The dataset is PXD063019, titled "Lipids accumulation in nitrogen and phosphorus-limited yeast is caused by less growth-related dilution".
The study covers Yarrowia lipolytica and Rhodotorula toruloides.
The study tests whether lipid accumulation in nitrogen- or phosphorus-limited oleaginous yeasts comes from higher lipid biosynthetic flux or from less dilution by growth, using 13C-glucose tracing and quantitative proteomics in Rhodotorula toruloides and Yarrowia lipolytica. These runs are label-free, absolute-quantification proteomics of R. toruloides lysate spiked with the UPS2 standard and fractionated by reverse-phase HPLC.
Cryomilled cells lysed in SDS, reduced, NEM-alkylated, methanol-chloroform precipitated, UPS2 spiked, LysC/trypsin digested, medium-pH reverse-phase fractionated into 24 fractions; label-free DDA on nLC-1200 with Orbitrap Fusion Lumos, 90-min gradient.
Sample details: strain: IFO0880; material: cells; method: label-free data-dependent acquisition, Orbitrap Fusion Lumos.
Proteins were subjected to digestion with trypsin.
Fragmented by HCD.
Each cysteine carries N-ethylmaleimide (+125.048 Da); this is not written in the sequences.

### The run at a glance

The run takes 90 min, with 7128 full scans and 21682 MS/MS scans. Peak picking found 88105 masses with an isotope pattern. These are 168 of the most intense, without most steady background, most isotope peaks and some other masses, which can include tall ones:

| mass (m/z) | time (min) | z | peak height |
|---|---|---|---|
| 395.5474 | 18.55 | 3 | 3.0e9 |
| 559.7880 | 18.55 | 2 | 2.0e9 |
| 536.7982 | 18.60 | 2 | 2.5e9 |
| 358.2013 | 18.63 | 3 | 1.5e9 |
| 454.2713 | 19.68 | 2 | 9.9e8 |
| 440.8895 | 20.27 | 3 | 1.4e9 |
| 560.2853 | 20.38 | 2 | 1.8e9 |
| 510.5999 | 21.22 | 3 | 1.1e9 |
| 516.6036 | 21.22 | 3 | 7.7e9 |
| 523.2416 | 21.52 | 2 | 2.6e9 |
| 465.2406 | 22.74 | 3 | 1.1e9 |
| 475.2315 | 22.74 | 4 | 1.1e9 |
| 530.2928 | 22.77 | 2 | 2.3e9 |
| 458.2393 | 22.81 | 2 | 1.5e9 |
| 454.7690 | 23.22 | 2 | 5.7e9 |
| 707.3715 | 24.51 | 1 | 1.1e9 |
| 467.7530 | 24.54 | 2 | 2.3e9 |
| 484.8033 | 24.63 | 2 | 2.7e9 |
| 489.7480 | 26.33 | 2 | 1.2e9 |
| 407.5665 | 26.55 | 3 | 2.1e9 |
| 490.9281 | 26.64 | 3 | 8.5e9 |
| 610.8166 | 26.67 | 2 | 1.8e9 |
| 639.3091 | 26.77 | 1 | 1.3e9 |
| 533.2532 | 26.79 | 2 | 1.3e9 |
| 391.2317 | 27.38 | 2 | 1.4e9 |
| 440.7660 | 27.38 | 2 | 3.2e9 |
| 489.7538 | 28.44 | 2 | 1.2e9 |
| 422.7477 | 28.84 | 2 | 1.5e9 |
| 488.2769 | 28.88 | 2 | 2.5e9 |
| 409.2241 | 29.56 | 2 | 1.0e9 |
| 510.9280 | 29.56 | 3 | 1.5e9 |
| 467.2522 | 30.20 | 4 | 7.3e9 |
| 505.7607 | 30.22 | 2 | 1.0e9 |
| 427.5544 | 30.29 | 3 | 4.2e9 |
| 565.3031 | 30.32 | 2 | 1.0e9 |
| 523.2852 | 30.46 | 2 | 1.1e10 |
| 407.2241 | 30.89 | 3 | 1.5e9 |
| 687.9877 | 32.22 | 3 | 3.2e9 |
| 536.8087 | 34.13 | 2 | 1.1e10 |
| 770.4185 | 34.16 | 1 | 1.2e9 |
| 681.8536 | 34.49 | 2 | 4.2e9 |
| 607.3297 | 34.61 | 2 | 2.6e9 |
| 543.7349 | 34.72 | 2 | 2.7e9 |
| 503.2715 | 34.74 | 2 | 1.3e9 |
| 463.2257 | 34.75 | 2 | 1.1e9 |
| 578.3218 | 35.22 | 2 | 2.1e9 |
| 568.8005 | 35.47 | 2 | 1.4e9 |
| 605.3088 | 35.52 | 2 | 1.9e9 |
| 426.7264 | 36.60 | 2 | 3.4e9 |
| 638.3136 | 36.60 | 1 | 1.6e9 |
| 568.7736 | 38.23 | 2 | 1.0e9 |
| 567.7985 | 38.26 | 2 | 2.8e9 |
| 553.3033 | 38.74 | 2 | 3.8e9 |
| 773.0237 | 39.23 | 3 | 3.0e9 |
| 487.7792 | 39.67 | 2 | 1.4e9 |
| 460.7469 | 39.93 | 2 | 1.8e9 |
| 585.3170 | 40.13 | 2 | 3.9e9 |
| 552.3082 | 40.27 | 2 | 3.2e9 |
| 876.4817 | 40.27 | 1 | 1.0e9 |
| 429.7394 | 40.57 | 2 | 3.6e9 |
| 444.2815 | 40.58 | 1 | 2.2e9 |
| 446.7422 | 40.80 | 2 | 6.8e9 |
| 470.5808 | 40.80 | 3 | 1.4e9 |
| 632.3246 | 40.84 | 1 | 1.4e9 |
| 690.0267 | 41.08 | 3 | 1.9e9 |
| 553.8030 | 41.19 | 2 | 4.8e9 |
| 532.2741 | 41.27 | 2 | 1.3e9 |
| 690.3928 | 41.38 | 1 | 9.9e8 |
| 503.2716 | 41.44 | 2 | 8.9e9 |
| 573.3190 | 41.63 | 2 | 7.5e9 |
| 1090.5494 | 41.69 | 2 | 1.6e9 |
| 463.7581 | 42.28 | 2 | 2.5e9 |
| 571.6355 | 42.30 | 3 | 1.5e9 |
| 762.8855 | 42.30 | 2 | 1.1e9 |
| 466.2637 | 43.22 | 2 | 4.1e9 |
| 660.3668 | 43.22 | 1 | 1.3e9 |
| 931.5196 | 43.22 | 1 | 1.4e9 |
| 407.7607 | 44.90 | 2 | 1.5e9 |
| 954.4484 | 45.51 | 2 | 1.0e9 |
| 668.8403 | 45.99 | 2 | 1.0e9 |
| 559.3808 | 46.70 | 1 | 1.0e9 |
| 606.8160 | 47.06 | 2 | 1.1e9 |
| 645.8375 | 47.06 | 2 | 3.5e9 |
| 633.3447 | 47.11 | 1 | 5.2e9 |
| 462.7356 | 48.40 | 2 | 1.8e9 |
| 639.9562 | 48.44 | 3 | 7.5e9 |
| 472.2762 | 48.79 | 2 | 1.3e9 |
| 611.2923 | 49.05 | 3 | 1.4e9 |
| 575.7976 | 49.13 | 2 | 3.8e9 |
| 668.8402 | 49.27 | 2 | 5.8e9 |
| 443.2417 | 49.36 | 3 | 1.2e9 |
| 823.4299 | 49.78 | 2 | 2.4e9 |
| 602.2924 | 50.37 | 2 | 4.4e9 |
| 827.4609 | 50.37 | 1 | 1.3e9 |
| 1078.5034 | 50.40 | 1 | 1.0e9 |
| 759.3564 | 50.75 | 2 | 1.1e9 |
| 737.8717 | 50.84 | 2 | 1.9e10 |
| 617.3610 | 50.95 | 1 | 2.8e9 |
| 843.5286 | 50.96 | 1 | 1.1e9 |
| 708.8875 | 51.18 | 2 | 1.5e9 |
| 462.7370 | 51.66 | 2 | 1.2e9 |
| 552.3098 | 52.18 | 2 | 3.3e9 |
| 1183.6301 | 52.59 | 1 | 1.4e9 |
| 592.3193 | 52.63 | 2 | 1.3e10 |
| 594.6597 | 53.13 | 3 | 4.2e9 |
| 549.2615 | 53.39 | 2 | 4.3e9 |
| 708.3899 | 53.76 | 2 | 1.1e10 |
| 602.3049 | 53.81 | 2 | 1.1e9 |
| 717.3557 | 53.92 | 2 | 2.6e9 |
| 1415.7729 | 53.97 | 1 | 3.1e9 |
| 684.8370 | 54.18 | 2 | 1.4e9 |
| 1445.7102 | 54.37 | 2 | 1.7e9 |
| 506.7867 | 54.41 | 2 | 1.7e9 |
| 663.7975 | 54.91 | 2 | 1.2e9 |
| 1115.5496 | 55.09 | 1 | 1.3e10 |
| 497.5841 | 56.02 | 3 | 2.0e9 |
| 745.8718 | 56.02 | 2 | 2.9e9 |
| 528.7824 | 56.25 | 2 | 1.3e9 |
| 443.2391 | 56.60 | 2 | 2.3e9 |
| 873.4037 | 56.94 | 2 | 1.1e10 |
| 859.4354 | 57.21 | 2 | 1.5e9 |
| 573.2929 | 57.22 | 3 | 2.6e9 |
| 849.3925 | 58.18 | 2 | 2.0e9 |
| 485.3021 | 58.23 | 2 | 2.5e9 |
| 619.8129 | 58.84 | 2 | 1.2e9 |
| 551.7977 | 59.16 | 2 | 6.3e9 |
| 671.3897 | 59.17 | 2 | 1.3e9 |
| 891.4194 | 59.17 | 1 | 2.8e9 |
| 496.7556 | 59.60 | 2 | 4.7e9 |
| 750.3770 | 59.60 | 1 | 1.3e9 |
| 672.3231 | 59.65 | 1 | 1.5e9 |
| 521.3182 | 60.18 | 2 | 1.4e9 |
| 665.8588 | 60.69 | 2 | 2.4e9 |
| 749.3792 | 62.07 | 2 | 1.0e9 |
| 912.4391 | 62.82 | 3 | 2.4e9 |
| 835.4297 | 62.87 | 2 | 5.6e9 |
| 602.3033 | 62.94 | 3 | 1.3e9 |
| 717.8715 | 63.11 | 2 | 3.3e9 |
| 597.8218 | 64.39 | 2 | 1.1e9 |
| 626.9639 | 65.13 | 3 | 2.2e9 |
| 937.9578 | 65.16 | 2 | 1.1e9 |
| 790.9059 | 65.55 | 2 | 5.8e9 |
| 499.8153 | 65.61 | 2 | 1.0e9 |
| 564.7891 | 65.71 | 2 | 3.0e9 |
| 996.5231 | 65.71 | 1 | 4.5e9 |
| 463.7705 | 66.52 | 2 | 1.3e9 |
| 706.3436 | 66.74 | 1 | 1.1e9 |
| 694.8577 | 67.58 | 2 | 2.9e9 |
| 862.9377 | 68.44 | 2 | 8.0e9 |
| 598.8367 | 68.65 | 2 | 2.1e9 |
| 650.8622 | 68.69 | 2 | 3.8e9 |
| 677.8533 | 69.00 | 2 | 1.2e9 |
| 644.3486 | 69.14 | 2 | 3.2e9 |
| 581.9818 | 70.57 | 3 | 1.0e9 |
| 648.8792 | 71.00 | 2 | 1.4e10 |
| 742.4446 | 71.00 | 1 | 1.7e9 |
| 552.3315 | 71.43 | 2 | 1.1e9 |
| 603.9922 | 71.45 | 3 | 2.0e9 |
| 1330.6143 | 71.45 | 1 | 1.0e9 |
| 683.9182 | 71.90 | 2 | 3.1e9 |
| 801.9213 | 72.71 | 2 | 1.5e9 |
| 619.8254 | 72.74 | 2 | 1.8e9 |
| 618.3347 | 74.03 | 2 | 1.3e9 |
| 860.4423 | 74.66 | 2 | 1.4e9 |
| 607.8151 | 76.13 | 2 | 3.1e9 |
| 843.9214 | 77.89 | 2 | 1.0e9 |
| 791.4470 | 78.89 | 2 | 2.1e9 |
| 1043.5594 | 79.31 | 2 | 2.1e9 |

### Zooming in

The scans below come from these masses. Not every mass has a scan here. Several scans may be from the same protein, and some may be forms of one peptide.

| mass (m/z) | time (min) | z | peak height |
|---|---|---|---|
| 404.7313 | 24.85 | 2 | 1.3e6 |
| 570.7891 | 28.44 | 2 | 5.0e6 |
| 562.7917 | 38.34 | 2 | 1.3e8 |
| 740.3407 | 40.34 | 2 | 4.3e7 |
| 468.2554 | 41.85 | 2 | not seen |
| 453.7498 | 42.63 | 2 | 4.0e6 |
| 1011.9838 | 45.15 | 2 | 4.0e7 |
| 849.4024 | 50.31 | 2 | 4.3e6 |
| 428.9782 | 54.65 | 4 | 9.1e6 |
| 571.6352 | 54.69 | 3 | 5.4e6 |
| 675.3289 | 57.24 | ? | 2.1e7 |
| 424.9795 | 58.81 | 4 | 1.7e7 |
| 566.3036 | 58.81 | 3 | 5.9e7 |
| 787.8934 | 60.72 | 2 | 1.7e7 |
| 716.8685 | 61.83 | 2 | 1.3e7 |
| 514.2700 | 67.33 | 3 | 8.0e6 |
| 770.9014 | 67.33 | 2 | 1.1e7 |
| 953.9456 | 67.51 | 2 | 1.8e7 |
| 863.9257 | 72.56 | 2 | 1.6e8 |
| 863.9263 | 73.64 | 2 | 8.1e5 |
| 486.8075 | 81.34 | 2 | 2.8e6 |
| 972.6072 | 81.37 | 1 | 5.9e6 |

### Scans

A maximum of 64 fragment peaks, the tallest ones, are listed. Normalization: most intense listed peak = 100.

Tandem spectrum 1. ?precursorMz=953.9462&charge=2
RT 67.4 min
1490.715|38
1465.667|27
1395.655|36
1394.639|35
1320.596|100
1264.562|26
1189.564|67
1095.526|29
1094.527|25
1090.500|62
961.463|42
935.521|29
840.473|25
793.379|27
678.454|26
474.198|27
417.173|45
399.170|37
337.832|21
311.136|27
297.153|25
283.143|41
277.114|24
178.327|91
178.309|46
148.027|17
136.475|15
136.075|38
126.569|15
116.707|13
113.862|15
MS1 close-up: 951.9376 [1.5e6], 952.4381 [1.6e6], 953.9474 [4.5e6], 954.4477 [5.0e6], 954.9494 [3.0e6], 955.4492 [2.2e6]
Interpreted peaks: no ion series assigned
Peptide candidates: none found

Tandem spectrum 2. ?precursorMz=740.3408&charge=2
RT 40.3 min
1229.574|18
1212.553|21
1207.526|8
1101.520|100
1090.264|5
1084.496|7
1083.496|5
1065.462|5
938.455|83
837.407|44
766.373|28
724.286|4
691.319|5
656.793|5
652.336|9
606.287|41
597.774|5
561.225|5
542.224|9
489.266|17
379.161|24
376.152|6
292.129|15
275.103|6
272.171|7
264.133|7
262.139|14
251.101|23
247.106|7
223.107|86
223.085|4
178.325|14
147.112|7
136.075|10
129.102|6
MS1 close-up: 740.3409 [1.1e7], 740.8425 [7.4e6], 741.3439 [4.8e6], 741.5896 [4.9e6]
Interpreted peaks: y1+ +K (147.112) | y2+ +D (262.139) | y4+ +NL (489.266) | y5+ +Y (652.336) | y6+ +N (766.373) | y7+ +A (837.407) | y8+ +T (938.455) | y9+ +Y (1101.520) | y10+ +Q (1229.574) | b2+ +SY (251.101) | b3+ +Q (379.161) | b4+ +Y (542.224) | y1-H2O+ (129.102) | y9-H2O+ (1083.496) | y9-NH3+ (1084.496) | y10-NH3+ (1212.553) | y10-H2O++ (606.287) | a2+ (223.107) | internal YQ-CO (264.133) | internal YQ (292.129) | immonium Y (136.075)
Peptide candidates:
  SYQYTANYNLDK (99%)
From: Tyrosine--tRNA ligase (FGENESH: predicted gene_9.331, A0A0K3CHC7)

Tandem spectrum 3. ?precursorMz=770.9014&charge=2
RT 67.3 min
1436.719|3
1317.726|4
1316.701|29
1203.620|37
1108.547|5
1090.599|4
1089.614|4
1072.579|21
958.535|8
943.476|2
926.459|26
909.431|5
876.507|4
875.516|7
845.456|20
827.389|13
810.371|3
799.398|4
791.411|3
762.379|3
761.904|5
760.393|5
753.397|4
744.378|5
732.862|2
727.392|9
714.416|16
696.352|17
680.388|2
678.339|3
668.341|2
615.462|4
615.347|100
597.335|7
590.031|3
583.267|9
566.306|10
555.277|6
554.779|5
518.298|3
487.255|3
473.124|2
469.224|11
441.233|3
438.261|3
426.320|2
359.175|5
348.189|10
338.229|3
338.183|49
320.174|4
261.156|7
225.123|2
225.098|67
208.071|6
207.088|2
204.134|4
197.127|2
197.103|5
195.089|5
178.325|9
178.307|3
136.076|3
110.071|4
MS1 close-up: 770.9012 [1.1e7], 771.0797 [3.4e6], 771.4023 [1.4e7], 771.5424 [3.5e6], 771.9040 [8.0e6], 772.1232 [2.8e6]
Interpreted peaks: y2+ +GK (204.134) | y3+ +G (261.156) | y4+ +S (348.189) | y6+ +GL (518.298) | y7+ +P (615.347) | y8+ +V (714.416) | y9+ +M (845.456) | y10+ +L (958.535) | y11+ +N (1072.579) | y12+ +M (1203.620) | y13+ +L (1316.701) | y14++ +H (727.392) | b2+ +SH (225.098) | b3+ +L (338.183) | b4+ +M (469.224) | b5+ +N (583.267) | b6+ +L (696.352) | b7+ +M (827.389) | b8+ +V (926.459) | y7-H2O+ (597.335) | b2-H2O+ (207.088) | b3-H2O+ (320.174) | b6-H2O+ (678.339) | b7-NH3+ (810.371) | b8-NH3+ (909.431) | a2+ (197.103) | a7+ (799.398) | precursor-H2O++ (761.904) | internal LMN (359.175) | immonium H (110.071)
Peptide candidates:
  SHLMNLMVPGLSGGK (99%)
From: Tyrosine--tRNA ligase (FGENESH: predicted gene_9.331, A0A0K3CHC7)

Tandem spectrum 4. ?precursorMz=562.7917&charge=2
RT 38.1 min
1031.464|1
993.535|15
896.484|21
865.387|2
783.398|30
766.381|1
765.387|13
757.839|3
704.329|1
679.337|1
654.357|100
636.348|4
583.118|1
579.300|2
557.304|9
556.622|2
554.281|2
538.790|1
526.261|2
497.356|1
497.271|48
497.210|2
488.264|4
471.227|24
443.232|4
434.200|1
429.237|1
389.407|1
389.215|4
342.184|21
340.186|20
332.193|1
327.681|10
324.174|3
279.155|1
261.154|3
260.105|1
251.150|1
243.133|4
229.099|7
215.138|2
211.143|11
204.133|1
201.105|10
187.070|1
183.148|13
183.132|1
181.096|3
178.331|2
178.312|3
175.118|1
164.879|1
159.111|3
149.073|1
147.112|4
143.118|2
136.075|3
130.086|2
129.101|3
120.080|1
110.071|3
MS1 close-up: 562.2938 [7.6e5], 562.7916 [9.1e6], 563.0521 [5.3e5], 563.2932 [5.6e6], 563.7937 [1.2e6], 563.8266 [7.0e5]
Interpreted peaks: y1+ +K (147.112) | y2+ +G (204.133) | y3+ +G (261.154) | y4+ +A (332.193) | y5+ +G (389.215) | y7+ +PA (557.304) | y7++ (279.155) | y8+ +P (654.357) | y8++ (327.681) | y9+ +E (783.398) | y10+ +I (896.484) | y11+ +P (993.535) | y11++ (497.271) | b2+ +MP (229.099) | b3+ +I (342.184) | b4+ +E (471.227) | y1-H2O+ (129.101) | y1-NH3+ (130.086) | y9-H2O+ (765.387) | y11-H2O++ (488.264) | b3-H2O+ (324.174) | a2+ (201.105) | a4+ (443.232) | precursor-NH3++ (554.281) | internal PI-CO (183.148) | internal PI (211.143) | internal IE-CO (215.138) | internal IE (243.133) | internal PIE (340.186)
Peptide candidates:
  MPIEPPAGAGGK (99%)
From: GTP-binding protein RAB5 (FGENESH: predicted gene_13.270, A0A0K3CLP3)

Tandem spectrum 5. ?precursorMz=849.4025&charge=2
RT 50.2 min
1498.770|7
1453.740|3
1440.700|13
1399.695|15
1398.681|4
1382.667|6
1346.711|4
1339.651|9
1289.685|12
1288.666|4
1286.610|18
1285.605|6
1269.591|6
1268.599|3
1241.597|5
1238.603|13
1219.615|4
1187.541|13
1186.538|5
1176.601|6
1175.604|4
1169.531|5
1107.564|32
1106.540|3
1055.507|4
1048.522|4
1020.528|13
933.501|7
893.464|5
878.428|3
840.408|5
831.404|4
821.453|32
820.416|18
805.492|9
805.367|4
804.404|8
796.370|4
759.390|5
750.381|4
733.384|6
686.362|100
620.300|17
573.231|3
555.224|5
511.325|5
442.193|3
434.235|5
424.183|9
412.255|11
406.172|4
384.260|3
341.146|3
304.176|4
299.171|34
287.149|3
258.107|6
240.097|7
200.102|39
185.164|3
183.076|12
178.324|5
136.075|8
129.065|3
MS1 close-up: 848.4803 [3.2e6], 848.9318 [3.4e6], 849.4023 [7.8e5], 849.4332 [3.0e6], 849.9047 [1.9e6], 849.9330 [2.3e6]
Interpreted peaks: y4+ (434.235) | y6+ +GE (620.300) | y7+ +I (733.384) | y8+ +S (820.416) | y9+ +L (933.501) | y10+ +S (1020.528) | y11+ +S (1107.564) | y12+ +M (1238.603) | y13+ +T (1339.651) | y14+ +T (1440.700) | b2+ +EQ (258.107) | b2-H2O+ (240.097) | b3-H2O+ (341.146) | b4-H2O+ (442.193) | b5-H2O+ (573.231)
Peptide candidates:
  EQTTMSSLSIGEATSR (99%)
From: Protein kinase domain-containing protein (AAT19DRAFT_15922, A0A2T0A573)

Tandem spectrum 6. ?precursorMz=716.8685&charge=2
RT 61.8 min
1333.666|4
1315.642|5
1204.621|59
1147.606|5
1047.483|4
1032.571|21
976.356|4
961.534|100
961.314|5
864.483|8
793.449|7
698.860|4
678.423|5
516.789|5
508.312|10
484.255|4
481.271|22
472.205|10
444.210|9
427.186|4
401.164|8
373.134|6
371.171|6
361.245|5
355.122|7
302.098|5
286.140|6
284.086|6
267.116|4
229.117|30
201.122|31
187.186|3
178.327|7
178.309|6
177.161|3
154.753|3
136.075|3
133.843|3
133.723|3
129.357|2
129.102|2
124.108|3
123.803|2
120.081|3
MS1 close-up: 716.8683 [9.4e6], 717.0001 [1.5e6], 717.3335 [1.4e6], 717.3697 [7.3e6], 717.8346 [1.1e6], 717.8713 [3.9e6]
Interpreted peaks: y3+ +TIK (361.245) | y4+ +F (508.312) | y6+ +AV (678.423) | y7+ +D (793.449) | y8+ +A (864.483) | y9+ +P (961.534) | y9++ (481.271) | y10+ +A (1032.571) | y10++ (516.789) | y11+ +D (1147.606) | y12+ +G (1204.621) | y13+ +E (1333.666) | b2+ +VE (229.117) | b3+ +G (286.140) | b4+ +D (401.164) | b5+ +A (472.205) | y1-H2O+ (129.102) | y13-H2O+ (1315.642) | a2+ (201.122) | a5+ (444.210) | internal EGD-H2O (284.086) | internal EGD (302.098) | internal EGDA (373.134) | immonium F (120.081)
Peptide candidates:
  VEGDAPADAVFTIK (99%)
From: Tyrosine--tRNA ligase (FGENESH: predicted gene_9.331, A0A0K3CHC7)

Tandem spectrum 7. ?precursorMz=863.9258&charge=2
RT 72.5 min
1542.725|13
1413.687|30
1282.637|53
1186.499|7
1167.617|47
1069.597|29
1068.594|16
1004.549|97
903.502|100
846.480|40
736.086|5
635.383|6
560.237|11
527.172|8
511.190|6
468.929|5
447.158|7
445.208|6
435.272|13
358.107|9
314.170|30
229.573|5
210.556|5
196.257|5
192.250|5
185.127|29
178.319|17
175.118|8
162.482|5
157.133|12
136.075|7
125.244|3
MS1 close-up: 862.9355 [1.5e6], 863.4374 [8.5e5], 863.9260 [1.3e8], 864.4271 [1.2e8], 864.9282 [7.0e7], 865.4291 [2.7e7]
Interpreted peaks: y1+ +R (175.118) | y3+ +FI (435.272) | y5+ +SI (635.383) | y7+ +PN (846.480) | y8+ +G (903.502) | y9+ +T (1004.549) | y10+ +Y (1167.617) | y11+ +D (1282.637) | y12+ +M (1413.687) | y13+ +E (1542.725) | b2+ +LA (185.127) | b3+ +E (314.170) | b4+ +M (445.208) | b5+ +D (560.237) | a2+ (157.133) | immonium Y (136.075)
Peptide candidates:
  LAEMDYTGPNSIFIR (99%)
From: RHTO0S16e00210g1_1 (RHTO0S_16e00210g, A0A061BJF0)

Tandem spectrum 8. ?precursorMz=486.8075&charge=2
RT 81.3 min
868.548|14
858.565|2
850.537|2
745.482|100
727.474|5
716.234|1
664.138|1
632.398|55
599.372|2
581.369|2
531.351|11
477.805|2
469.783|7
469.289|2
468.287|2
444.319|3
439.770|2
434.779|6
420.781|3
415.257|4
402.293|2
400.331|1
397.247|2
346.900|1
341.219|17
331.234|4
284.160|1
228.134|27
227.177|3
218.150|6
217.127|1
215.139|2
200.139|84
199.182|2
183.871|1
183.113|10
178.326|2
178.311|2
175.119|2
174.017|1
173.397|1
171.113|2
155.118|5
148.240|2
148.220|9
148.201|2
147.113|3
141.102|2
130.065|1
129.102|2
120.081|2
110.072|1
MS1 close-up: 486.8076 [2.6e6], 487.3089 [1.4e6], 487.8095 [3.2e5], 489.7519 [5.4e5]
Interpreted peaks: y1+ +K (147.113) | y2+ +A (218.150) | y3+ +L (331.234) | y4+ +L (444.319) | y5+ +S (531.351) | y6+ +T (632.398) | y7+ +L (745.482) | y8+ +L (858.565) | b2+ +NL (228.134) | b3+ +L (341.219) | y1-H2O+ (129.102) | y7-H2O+ (727.474) | y8-H2O++ (420.781) | a2+ (200.139) | precursor-H2O++ (477.805) | internal LL-CO (199.182) | internal LT (215.139) | internal LL (227.177) | internal LLTS (415.257)
Peptide candidates:
  NLLTSLLAK (99%)
From: Protein kinase domain-containing protein (AAT19DRAFT_15922, A0A2T0A573)

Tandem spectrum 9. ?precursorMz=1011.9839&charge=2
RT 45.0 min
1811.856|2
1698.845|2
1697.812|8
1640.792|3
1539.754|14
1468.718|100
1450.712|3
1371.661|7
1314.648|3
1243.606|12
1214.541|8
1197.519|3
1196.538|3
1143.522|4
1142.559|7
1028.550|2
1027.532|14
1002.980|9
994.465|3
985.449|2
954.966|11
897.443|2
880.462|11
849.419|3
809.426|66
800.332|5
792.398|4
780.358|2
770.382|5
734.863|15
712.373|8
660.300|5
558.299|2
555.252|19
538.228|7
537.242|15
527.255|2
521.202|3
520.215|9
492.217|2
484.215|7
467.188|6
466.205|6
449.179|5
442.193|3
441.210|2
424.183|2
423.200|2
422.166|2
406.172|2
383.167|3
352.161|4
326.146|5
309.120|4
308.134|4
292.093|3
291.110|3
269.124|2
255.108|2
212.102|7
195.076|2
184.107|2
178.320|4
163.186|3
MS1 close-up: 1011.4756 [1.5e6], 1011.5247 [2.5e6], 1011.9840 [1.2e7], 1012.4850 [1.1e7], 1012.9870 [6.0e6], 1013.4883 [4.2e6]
Interpreted peaks: y6+ (558.299) | y8+ +PG (712.373) | y9+ +P (809.426) | y10+ +A (880.462) | y11+ +F (1027.532) | y12+ +D (1142.559) | y13+ +T (1243.606) | y14+ +A (1314.648) | y15+ +G (1371.661) | y16+ +P (1468.718) | y16++ (734.863) | y17+ +A (1539.754) | y17++ (770.382) | y18+ +T (1640.792) | y19+ +G (1697.812) | y19++ (849.419) | y20+ +N (1811.856) | y21++ +P (954.966) | b2+ +NP (212.102) | b3+ +N (326.146) | b4+ +G (383.167) | b5+ +T (484.215) | b6+ +A (555.252) | b9+ +PGA (780.358) | b13+ (1214.541) | y9-NH3+ (792.398) | y16-H2O+ (1450.712) | b2-NH3+ (195.076) | b3-H2O+ (308.134) | b3-NH3+ (309.120) | b5-H2O+ (466.205) | b5-NH3+ (467.188) | b6-H2O+ (537.242) | b6-NH3+ (538.228) | b13-H2O+ (1196.538) | b13-NH3+ (1197.519) | a2+ (184.107) | a6+ (527.255) | precursor-H2O++ (1002.980) | internal PNG (269.124) | internal PNGTA (441.210) | internal PGATD (442.193)
Peptide candidates:
  NPNGTAPGATDFAPPGGGPTAR (99%)
From: Zinc finger, C2H2-type domain containing protein (Rt10032_c08g3683, A0A511KIF8)

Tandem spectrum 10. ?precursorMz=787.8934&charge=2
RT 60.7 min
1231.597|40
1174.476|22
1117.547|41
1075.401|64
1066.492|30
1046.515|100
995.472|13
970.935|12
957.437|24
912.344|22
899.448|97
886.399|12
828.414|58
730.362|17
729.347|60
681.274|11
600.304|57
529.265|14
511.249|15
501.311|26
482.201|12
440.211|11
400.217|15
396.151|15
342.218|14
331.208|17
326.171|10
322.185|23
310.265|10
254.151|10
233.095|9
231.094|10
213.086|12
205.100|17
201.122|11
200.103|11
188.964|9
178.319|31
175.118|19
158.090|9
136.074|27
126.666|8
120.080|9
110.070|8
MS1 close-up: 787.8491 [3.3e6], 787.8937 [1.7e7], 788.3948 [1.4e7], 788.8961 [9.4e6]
Interpreted peaks: y1+ +R (175.118) | y3+ +GV (331.208) | y6+ +GPD (600.304) | y7+ +E (729.347) | y8+ +V (828.414) | y9+ +A (899.448) | y10+ +F (1046.515) | y11+ +A (1117.547) | y12+ +N (1231.597) | b2+ +ET (231.094) | b5+ +LNA (529.265) | y1-NH3+ (158.090) | b2-H2O+ (213.086) | b3-H2O+ (326.171) | b4-H2O+ (440.211) | b5-H2O+ (511.249) | internal TLNA (400.217) | immonium F (120.080)
Peptide candidates:
  ETLNAFAVEGPDGVR (99%)
From: Protein kinase domain-containing protein (AAT19DRAFT_15922, A0A2T0A573)

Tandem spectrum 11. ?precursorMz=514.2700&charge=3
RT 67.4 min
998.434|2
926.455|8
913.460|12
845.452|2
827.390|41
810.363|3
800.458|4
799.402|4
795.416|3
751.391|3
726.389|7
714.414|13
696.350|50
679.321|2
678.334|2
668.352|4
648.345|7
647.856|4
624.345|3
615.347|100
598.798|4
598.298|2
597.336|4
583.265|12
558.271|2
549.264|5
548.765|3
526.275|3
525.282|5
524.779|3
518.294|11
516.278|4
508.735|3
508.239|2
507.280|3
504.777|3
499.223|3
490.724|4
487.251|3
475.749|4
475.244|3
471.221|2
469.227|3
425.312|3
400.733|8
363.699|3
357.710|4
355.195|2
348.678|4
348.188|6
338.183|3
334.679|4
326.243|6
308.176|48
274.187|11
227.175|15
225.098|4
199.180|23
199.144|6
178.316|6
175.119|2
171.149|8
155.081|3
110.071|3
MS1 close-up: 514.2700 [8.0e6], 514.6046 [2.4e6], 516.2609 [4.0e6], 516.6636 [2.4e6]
The same neutral mass as scan 3, in a different charge state and at about the same time. Recurring here: that scan's b6+, b7+, b8+, y4+, y6+, y7+, y8+ and y9+.
Interpreted peaks: y4+ (348.188) | y6+ +GL (518.294) | y7+ +P (615.347) | y7++ (308.176) | y8+ +V (714.414) | y8++ (357.710) | y9+ +M (845.452) | b2+ +SH (225.098) | b3+ +L (338.183) | b4+ +M (469.227) | b5+ +N (583.265) | b6+ +L (696.350) | b6++ (348.678) | b7+ +M (827.390) | b8+ +V (926.455) | y7-H2O+ (597.336) | b6-H2O+ (678.334) | b6-NH3+ (679.321) | b7-NH3+ (810.363) | a6+ (668.352) | internal PG (155.081) | internal PGLS (355.195) | immonium H (110.071)
Peptide candidates:
  SHLMNLMVPGLSGGK (99%)
From: Tyrosine--tRNA ligase (FGENESH: predicted gene_9.331, A0A0K3CHC7)

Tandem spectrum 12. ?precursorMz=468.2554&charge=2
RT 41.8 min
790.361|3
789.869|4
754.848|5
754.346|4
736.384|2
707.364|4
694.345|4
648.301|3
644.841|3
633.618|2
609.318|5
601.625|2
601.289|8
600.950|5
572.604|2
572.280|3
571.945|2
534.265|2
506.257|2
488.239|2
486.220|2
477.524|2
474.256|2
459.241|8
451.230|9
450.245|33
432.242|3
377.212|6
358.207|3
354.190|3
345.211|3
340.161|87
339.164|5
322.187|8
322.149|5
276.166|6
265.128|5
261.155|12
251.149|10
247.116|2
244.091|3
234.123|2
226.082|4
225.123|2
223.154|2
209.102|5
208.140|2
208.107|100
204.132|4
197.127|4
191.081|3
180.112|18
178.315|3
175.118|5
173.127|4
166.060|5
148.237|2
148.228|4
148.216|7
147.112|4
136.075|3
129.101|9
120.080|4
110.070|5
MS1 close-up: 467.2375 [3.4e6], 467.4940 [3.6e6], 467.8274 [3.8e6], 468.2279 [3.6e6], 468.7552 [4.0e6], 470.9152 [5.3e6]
Interpreted peaks: no ion series assigned
Peptide candidates: unassigned

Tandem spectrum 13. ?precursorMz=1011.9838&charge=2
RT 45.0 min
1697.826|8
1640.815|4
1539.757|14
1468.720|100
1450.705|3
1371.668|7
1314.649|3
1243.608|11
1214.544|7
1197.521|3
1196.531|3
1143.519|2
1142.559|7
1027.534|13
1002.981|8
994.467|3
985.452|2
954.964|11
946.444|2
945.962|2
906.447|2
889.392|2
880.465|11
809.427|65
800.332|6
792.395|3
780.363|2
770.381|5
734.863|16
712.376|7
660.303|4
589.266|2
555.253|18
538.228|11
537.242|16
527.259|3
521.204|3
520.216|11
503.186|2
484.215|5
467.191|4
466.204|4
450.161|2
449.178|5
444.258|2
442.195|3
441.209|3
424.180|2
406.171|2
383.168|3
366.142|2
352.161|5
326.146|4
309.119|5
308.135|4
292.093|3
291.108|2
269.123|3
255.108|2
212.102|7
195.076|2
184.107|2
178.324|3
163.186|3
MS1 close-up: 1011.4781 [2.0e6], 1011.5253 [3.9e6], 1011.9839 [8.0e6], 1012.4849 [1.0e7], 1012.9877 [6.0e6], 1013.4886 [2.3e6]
The same precursor as scan 9 and at about the same time. Recurring here: scan 9's y15+, y16+, y16++, y17+, y17++, y18+, y19+ and y21++.
Interpreted peaks: y4+ (444.258) | y8+ (712.376) | y9+ +P (809.427) | y10+ +A (880.465) | y11+ +F (1027.534) | y12+ +D (1142.559) | y13+ +T (1243.608) | y14+ +A (1314.649) | y15+ +G (1371.668) | y16+ +P (1468.720) | y16++ (734.863) | y17+ +A (1539.757) | y17++ (770.381) | y18+ +T (1640.815) | y19+ +G (1697.826) | y20++ +N (906.447) | y21++ +P (954.964) | b2+ +NP (212.102) | b3+ +N (326.146) | b4+ +G (383.168) | b5+ +T (484.215) | b6+ +A (555.253) | b9+ +PGA (780.363) | b13+ (1214.544) | y9-NH3+ (792.395) | y16-H2O+ (1450.705) | y21-H2O++ (945.962) | y21-NH3++ (946.444) | b2-NH3+ (195.076) | b3-H2O+ (308.135) | b3-NH3+ (309.119) | b4-NH3+ (366.142) | b5-H2O+ (466.204) | b5-NH3+ (467.191) | b6-H2O+ (537.242) | b6-NH3+ (538.228) | b13-H2O+ (1196.531) | b13-NH3+ (1197.521) | a2+ (184.107) | a6+ (527.259) | precursor-H2O++ (1002.981) | internal PNG (269.123) | internal PNGTA (441.209) | internal PGATD (442.195) | internal PGATDF (589.266)
Peptide candidates:
  NPNGTAPGATDFAPPGGGPTAR (99%)
From: Zinc finger, C2H2-type domain containing protein (Rt10032_c08g3683, A0A511KIF8)

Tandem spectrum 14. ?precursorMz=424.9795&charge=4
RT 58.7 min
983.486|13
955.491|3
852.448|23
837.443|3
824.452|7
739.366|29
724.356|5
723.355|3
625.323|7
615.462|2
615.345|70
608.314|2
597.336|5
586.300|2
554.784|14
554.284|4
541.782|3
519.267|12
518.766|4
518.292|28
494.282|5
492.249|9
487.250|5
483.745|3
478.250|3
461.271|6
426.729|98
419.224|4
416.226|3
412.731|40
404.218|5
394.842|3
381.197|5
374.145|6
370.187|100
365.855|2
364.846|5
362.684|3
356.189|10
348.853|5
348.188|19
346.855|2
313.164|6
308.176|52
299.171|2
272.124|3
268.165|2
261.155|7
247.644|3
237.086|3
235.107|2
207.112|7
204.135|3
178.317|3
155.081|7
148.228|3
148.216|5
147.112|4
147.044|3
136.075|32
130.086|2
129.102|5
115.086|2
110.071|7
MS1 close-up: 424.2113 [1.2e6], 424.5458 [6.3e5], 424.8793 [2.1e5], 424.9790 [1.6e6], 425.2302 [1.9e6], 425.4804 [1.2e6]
Compared with scan 3, the neutral mass is about 156.10 Da heavier. Recurring here: scan 3's y2+, y3+, y4+, y6+ and y7+. Shifted by that mass: that scan's b2+ to 381.197 (b3+ here), b3+ to 494.282 (b4+ here), b4+ to 625.323 (b5+ here), b5+ to 739.366 (b6+ here), b6+ to 852.448 (b7+ here).
Interpreted peaks: y1+ +K (147.112) | y2+ +G (204.135) | y3+ +G (261.155) | y4+ +S (348.188) | y5+ +L (461.271) | y6+ +G (518.292) | y7+ +P (615.345) | y7++ (308.176) | b3+ +RSH (381.197) | b4+ +L (494.282) | b4++ (247.644) | b5+ +M (625.323) | b5++ (313.164) | b6+ +N (739.366) | b6++ (370.187) | b7+ +L (852.448) | b7++ (426.729) | b8+ +M (983.486) | b8++ (492.249) | b9++ +V (541.782) | y1-H2O+ (129.102) | y1-NH3+ (130.086) | y7-H2O+ (597.336) | y7-H2O++ (299.171) | a7+ (824.452) | a8+ (955.491) | internal PG (155.081) | internal PGL (268.165) | immonium H (110.071)
Peptide candidates:
  RSHLMNLMVPGLSGGK (99%)
From: Tyrosine--tRNA ligase (FGENESH: predicted gene_9.331, A0A0K3CHC7)

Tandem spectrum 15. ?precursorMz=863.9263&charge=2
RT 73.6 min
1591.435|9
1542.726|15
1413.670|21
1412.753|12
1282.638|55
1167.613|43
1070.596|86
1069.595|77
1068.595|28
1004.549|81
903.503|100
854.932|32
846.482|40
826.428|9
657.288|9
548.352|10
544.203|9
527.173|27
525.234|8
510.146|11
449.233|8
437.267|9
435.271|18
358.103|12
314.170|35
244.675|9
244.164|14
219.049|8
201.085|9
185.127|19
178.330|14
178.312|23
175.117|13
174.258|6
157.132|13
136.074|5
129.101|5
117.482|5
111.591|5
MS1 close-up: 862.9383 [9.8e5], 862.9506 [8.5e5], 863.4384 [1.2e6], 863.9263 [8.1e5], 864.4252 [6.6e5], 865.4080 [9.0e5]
Same precursor as scan 7. The peaks in common include scan 7's y3+, y7+, y8+, y9+, y10+, y11+, y12+ and y13+.
Interpreted peaks: y1+ +R (175.117) | y3+ +FI (435.271) | y4+ +I (548.352) | y7+ +PNS (846.482) | y8+ +G (903.503) | y9+ +T (1004.549) | y10+ +Y (1167.613) | y11+ +D (1282.638) | y12+ +M (1413.670) | y13+ +E (1542.726) | b2+ +LA (185.127) | b3+ +E (314.170) | a2+ (157.132) | internal AE (201.085) | immonium Y (136.074)
Peptide candidates:
  LAEMDYTGPNSIFIR (99%)
From: RHTO0S16e00210g1_1 (RHTO0S_16e00210g, A0A061BJF0)

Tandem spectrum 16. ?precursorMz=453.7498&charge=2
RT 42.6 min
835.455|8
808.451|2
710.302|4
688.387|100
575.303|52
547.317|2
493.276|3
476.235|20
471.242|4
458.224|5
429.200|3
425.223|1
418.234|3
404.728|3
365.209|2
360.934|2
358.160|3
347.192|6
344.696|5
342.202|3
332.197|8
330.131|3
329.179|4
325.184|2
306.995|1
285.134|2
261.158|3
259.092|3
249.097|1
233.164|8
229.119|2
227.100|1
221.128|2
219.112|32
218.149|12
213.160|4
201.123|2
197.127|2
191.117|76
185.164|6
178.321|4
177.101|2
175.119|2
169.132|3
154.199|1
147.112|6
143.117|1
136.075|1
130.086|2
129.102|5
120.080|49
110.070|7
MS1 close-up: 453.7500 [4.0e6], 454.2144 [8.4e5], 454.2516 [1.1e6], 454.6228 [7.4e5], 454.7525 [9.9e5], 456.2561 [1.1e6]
Interpreted peaks: y1+ +K (147.112) | y2+ +A (218.149) | y3+ +E (347.192) | y4+ +E (476.235) | y5+ +V (575.303) | y6+ +L (688.387) | y6++ (344.696) | y7+ +F (835.455) | y7++ (418.234) | b2+ +AF (219.112) | b3+ +L (332.197) | y1-H2O+ (129.102) | y1-NH3+ (130.086) | y2-NH3+ (201.123) | y3-H2O+ (329.179) | y4-H2O+ (458.224) | a2+ (191.117) | internal LV-CO (185.164) | internal LV (213.160) | internal VE (229.119) | internal FL-CO (233.164) | internal EE (259.092) | internal FL (261.158) | internal EEA (330.131) | internal LVE (342.202) | internal VEE (358.160) | internal VEEA (429.200) | internal LVEE (471.242) | immonium F (120.080)
Peptide candidates:
  AFLVEEAK (99%)
From: 60S ribosomal protein l34 (FGENESH: predicted gene_1.465, A0A061AUV7)

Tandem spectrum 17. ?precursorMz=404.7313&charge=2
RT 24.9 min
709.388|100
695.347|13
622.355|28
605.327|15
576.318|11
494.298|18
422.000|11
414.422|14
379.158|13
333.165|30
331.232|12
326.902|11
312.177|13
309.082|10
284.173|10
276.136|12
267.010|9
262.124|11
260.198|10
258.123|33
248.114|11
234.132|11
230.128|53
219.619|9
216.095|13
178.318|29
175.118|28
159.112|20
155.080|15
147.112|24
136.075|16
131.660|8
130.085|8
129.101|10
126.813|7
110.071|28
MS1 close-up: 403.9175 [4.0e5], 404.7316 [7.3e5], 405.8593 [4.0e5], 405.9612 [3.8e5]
Interpreted peaks: y1+ +K (147.112) | y2+ +L (260.198) | y3+ +A (331.232) | y4+ +Y (494.298) | y5+ +Q (622.355) | y6+ +S (709.388) | y1-H2O+ (129.101) | y1-NH3+ (130.085) | y5-NH3+ (605.327) | a2+ (159.112) | internal SQY (379.158) | immonium Y (136.075)
Peptide candidates:
  VSQYALK (98%)
From: Uncharacterized protein (FGENESH: predicted gene_12.259, A0A0K3CMN3)

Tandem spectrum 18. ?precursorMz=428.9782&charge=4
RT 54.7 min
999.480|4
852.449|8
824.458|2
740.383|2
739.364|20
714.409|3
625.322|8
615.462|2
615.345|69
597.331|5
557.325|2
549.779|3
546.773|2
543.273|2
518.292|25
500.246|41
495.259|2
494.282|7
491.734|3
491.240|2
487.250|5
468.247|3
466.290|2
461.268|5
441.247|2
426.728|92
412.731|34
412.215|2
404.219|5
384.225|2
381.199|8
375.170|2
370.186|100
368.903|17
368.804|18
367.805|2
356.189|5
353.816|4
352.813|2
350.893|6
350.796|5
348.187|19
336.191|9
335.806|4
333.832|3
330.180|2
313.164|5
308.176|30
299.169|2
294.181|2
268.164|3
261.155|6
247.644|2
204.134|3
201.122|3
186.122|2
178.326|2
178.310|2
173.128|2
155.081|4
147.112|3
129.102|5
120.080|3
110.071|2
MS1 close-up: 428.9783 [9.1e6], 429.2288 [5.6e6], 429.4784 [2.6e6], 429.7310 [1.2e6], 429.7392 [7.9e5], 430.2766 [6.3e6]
Relative to scan 14, the neutral mass is about 15.99 Da heavier. Shared peaks include that scan's y1+, y2+, y3+, y4+, y5+, y6+, y7+ and y7++. Moved by the same mass, divided by the ion's charge: that scan's b8+ to 999.480, b8++ to 500.246, b9++ to 549.779.
Interpreted peaks: y1+ +K (147.112) | y2+ +G (204.134) | y3+ +G (261.155) | y4+ +S (348.187) | y5+ +L (461.268) | y6+ +G (518.292) | y7+ +P (615.345) | y7++ (308.176) | y8+ +V (714.409) | b3+ +RSH (381.199) | b4+ +L (494.282) | b4++ (247.644) | b5+ +M (625.322) | b5++ (313.164) | b6+ +N (739.364) | b6++ (370.186) | b7+ +L (852.449) | b7++ (426.728) | b8+ +M[+15.9949] (999.480) | b8++ (500.246) | b8+++ (333.832) | b9++ +V (549.779) | y1-H2O+ (129.102) | y2-H2O+ (186.122) | y4-H2O+ (330.180) | y7-H2O+ (597.331) | y7-H2O++ (299.169) | b8-H2O++ (491.240) | b8-NH3++ (491.734) | a4+ (466.290) | a7+ (824.458) | internal PG (155.081) | internal LS-CO (173.128) | internal LS (201.122) | internal PGL (268.164) | internal NLM[+15.9949] (375.170) | internal PGLSG (412.215) | immonium H (110.071)
Peptide candidates:
  RSHLMNLM[+15.9949]VPGLSGGK (99%)
From: Tyrosine--tRNA ligase (FGENESH: predicted gene_9.331, A0A0K3CHC7)

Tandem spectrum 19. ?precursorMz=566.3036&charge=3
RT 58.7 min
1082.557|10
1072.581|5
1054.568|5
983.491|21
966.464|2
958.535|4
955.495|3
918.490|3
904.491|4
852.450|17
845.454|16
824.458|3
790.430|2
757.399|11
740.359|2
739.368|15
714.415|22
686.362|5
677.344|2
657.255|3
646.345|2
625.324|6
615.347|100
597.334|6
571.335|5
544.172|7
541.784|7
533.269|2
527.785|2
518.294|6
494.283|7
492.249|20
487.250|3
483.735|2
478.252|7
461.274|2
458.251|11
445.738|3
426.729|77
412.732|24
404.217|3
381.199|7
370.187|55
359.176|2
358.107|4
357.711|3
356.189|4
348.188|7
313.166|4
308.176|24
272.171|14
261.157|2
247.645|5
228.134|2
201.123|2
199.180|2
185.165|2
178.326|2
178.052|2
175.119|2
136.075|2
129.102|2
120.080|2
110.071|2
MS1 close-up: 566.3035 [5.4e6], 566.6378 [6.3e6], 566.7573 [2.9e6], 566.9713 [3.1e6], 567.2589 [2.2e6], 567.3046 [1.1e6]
The same neutral mass as scan 14, in a different charge state and at about the same time. The peaks in common include scan 14's b8++, b9++, y3+, y4+, y5+, y6+, y7+ and y7++.
Interpreted peaks: y3+ +GGK (261.157) | y4+ +S (348.188) | y5+ +L (461.274) | y6+ +G (518.294) | y7+ +P (615.347) | y7++ (308.176) | y8+ +V (714.415) | y8++ (357.711) | y9+ +M (845.454) | y10+ +L (958.535) | y11+ +N (1072.581) | b3+ +RSH (381.199) | b4+ +L (494.283) | b4++ (247.645) | b5+ +M (625.324) | b5++ (313.166) | b6+ +N (739.368) | b6++ (370.187) | b7+ +L (852.450) | b7++ (426.729) | b8+ +M (983.491) | b8++ (492.249) | b9+ +V (1082.557) | b9++ (541.784) | y1-H2O+ (129.102) | y7-H2O+ (597.334) | y11-H2O+ (1054.568) | y11-H2O++ (527.785) | b8-NH3+ (966.464) | b8-NH3++ (483.735) | b9-NH3++ (533.269) | a7+ (824.458) | a8+ (955.495) | internal LS (201.123) | internal NL (228.134) | internal LMN (359.176) | immonium H (110.071)
Peptide candidates:
  RSHLMNLMVPGLSGGK (99%)
From: Tyrosine--tRNA ligase (FGENESH: predicted gene_9.331, A0A0K3CHC7)

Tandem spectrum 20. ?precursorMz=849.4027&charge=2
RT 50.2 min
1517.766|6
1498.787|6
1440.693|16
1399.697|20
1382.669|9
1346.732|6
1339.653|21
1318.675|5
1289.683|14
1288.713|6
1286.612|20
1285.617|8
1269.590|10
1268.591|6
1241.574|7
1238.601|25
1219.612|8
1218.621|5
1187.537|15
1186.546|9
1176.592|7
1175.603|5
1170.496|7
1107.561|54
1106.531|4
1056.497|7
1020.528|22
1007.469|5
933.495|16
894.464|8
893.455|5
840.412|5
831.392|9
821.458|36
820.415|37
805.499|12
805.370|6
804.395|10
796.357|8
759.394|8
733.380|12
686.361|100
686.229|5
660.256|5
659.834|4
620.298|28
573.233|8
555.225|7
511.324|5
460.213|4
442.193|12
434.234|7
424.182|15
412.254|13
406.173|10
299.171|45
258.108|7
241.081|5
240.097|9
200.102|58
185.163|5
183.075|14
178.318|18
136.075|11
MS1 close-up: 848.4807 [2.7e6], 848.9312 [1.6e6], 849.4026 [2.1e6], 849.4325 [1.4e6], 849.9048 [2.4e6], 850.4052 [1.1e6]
Same precursor as scan 5 and at about the same time. Shared peaks include scan 5's y7+, y8+, y9+, y10+, y11+, y12+, y13+ and y14+.
Interpreted peaks: y4+ (434.234) | y6+ +GE (620.298) | y7+ +I (733.380) | y8+ +S (820.415) | y9+ +L (933.495) | y10+ +S (1020.528) | y11+ +S (1107.561) | y12+ +M (1238.601) | y13+ +T (1339.653) | y14+ +T (1440.693) | b2+ +EQ (258.108) | b2-H2O+ (240.097) | b2-NH3+ (241.081) | b4-H2O+ (442.193) | b5-H2O+ (573.233)
Peptide candidates:
  EQTTMSSLSIGEATSR (99%)
From: Protein kinase domain-containing protein (AAT19DRAFT_15922, A0A2T0A573)

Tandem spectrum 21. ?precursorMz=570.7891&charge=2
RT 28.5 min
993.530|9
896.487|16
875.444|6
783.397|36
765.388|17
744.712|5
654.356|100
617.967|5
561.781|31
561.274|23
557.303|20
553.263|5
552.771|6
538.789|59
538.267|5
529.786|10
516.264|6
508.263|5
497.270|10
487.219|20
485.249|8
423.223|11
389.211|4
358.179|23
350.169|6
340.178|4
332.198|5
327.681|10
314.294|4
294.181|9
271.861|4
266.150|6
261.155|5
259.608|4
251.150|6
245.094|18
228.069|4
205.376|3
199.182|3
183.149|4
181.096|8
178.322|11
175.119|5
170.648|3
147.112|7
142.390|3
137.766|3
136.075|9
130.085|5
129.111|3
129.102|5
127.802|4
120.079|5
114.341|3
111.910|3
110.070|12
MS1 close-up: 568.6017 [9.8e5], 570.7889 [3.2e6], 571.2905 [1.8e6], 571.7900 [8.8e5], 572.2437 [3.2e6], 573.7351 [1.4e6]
Against scan 4, this peptide measures about 15.99 Da heavier. The peaks in common include that scan's y5+, y7+, y8+, y8++, y9+, y10+, y11+ and y11++. Moved by the same mass: that scan's b2+ to 245.094, b3+ to 358.179, b4+ to 487.219.
Interpreted peaks: y1+ +K (147.112) | y3+ +GG (261.155) | y5+ +GA (389.211) | y7+ +PA (557.303) | y8+ +P (654.356) | y8++ (327.681) | y9+ +E (783.397) | y10+ +I (896.487) | y11+ +P (993.530) | y11++ (497.270) | b2+ +M[+15.9949]P (245.094) | b3+ +I (358.179) | b4+ +E (487.219) | y1-H2O+ (129.102) | y1-NH3+ (130.085) | y9-H2O+ (765.388) | b2-CH4SO+ (181.096) | b3-CH4SO+ (294.181) | b4-CH4SO+ (423.223) | precursor-CH4SO++ (538.789) | precursor-H2O++ (561.781) | internal PPA (266.150)
Peptide candidates:
  M[+15.9949]PIEPPAGAGGK (99%)
From: GTP-binding protein RAB5 (FGENESH: predicted gene_13.270, A0A0K3CLP3)

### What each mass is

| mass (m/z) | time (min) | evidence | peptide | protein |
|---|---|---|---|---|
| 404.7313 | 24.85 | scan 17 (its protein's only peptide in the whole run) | VSQYALK | Uncharacterized protein (A0A0K3CMN3) (rests on one peptide) |
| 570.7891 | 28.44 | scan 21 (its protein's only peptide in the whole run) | M[+15.9949]PIEPPAGAGGK | GTP-binding protein RAB5 (A0A0K3CLP3) (rests on one peptide) |
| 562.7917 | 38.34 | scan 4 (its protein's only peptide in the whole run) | MPIEPPAGAGGK | GTP-binding protein RAB5 (A0A0K3CLP3) (rests on one peptide) |
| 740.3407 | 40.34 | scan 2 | SYQYTANYNLDK | Tyrosine--tRNA ligase (A0A0K3CHC7) |
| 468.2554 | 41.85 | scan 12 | no label | - |
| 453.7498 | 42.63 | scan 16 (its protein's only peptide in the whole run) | AFLVEEAK | 60S ribosomal protein l34 (A0A061AUV7) (rests on one peptide) |
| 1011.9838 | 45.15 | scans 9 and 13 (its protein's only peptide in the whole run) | NPNGTAPGATDFAPPGGGPTAR | Zinc finger, C2H2-type domain containing protein (A0A511KIF8) (rests on one peptide) |
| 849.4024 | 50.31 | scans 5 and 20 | EQTTMSSLSIGEATSR | Protein kinase domain-containing protein (A0A2T0A573) |
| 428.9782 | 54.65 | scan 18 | RSHLMNLM[+15.9949]VPGLSGGK | Tyrosine--tRNA ligase (A0A0K3CHC7) |
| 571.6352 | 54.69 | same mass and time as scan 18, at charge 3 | RSHLMNLM[+15.9949]VPGLSGGK | Tyrosine--tRNA ligase (A0A0K3CHC7) |
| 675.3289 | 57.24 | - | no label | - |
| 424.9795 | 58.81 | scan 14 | RSHLMNLMVPGLSGGK | Tyrosine--tRNA ligase (A0A0K3CHC7) |
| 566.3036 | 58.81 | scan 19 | RSHLMNLMVPGLSGGK | Tyrosine--tRNA ligase (A0A0K3CHC7) |
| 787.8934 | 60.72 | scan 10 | ETLNAFAVEGPDGVR | Protein kinase domain-containing protein (A0A2T0A573) |
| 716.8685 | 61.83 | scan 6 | VEGDAPADAVFTIK | Tyrosine--tRNA ligase (A0A0K3CHC7) |
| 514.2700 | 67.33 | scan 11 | SHLMNLMVPGLSGGK | Tyrosine--tRNA ligase (A0A0K3CHC7) |
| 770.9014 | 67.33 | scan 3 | SHLMNLMVPGLSGGK | Tyrosine--tRNA ligase (A0A0K3CHC7) |
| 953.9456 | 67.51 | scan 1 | no label | - |
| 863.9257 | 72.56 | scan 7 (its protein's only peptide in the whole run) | LAEMDYTGPNSIFIR | RHTO0S16e00210g1_1 (A0A061BJF0) (rests on one peptide) |
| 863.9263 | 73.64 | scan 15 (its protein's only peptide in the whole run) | LAEMDYTGPNSIFIR | RHTO0S16e00210g1_1 (A0A061BJF0) (rests on one peptide) |
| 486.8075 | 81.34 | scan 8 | NLLTSLLAK | Protein kinase domain-containing protein (A0A2T0A573) |
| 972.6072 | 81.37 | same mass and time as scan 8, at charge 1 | NLLTSLLAK | Protein kinase domain-containing protein (A0A2T0A573) |

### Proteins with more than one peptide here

- Scans 2, 3, 6, 11, 14, 18 and 19: 4 peptides of Tyrosine--tRNA ligase (FGENESH: predicted gene_9.331, A0A0K3CHC7). These scans cover residues 136-147, 221-236 and 301-314 of its 433 residues.
- Scans 5, 8, 10 and 20: 3 peptides of Protein kinase domain-containing protein (AAT19DRAFT_15922, A0A2T0A573). These scans cover residues 388-402, 713-721 and 868-883 of its 976 residues.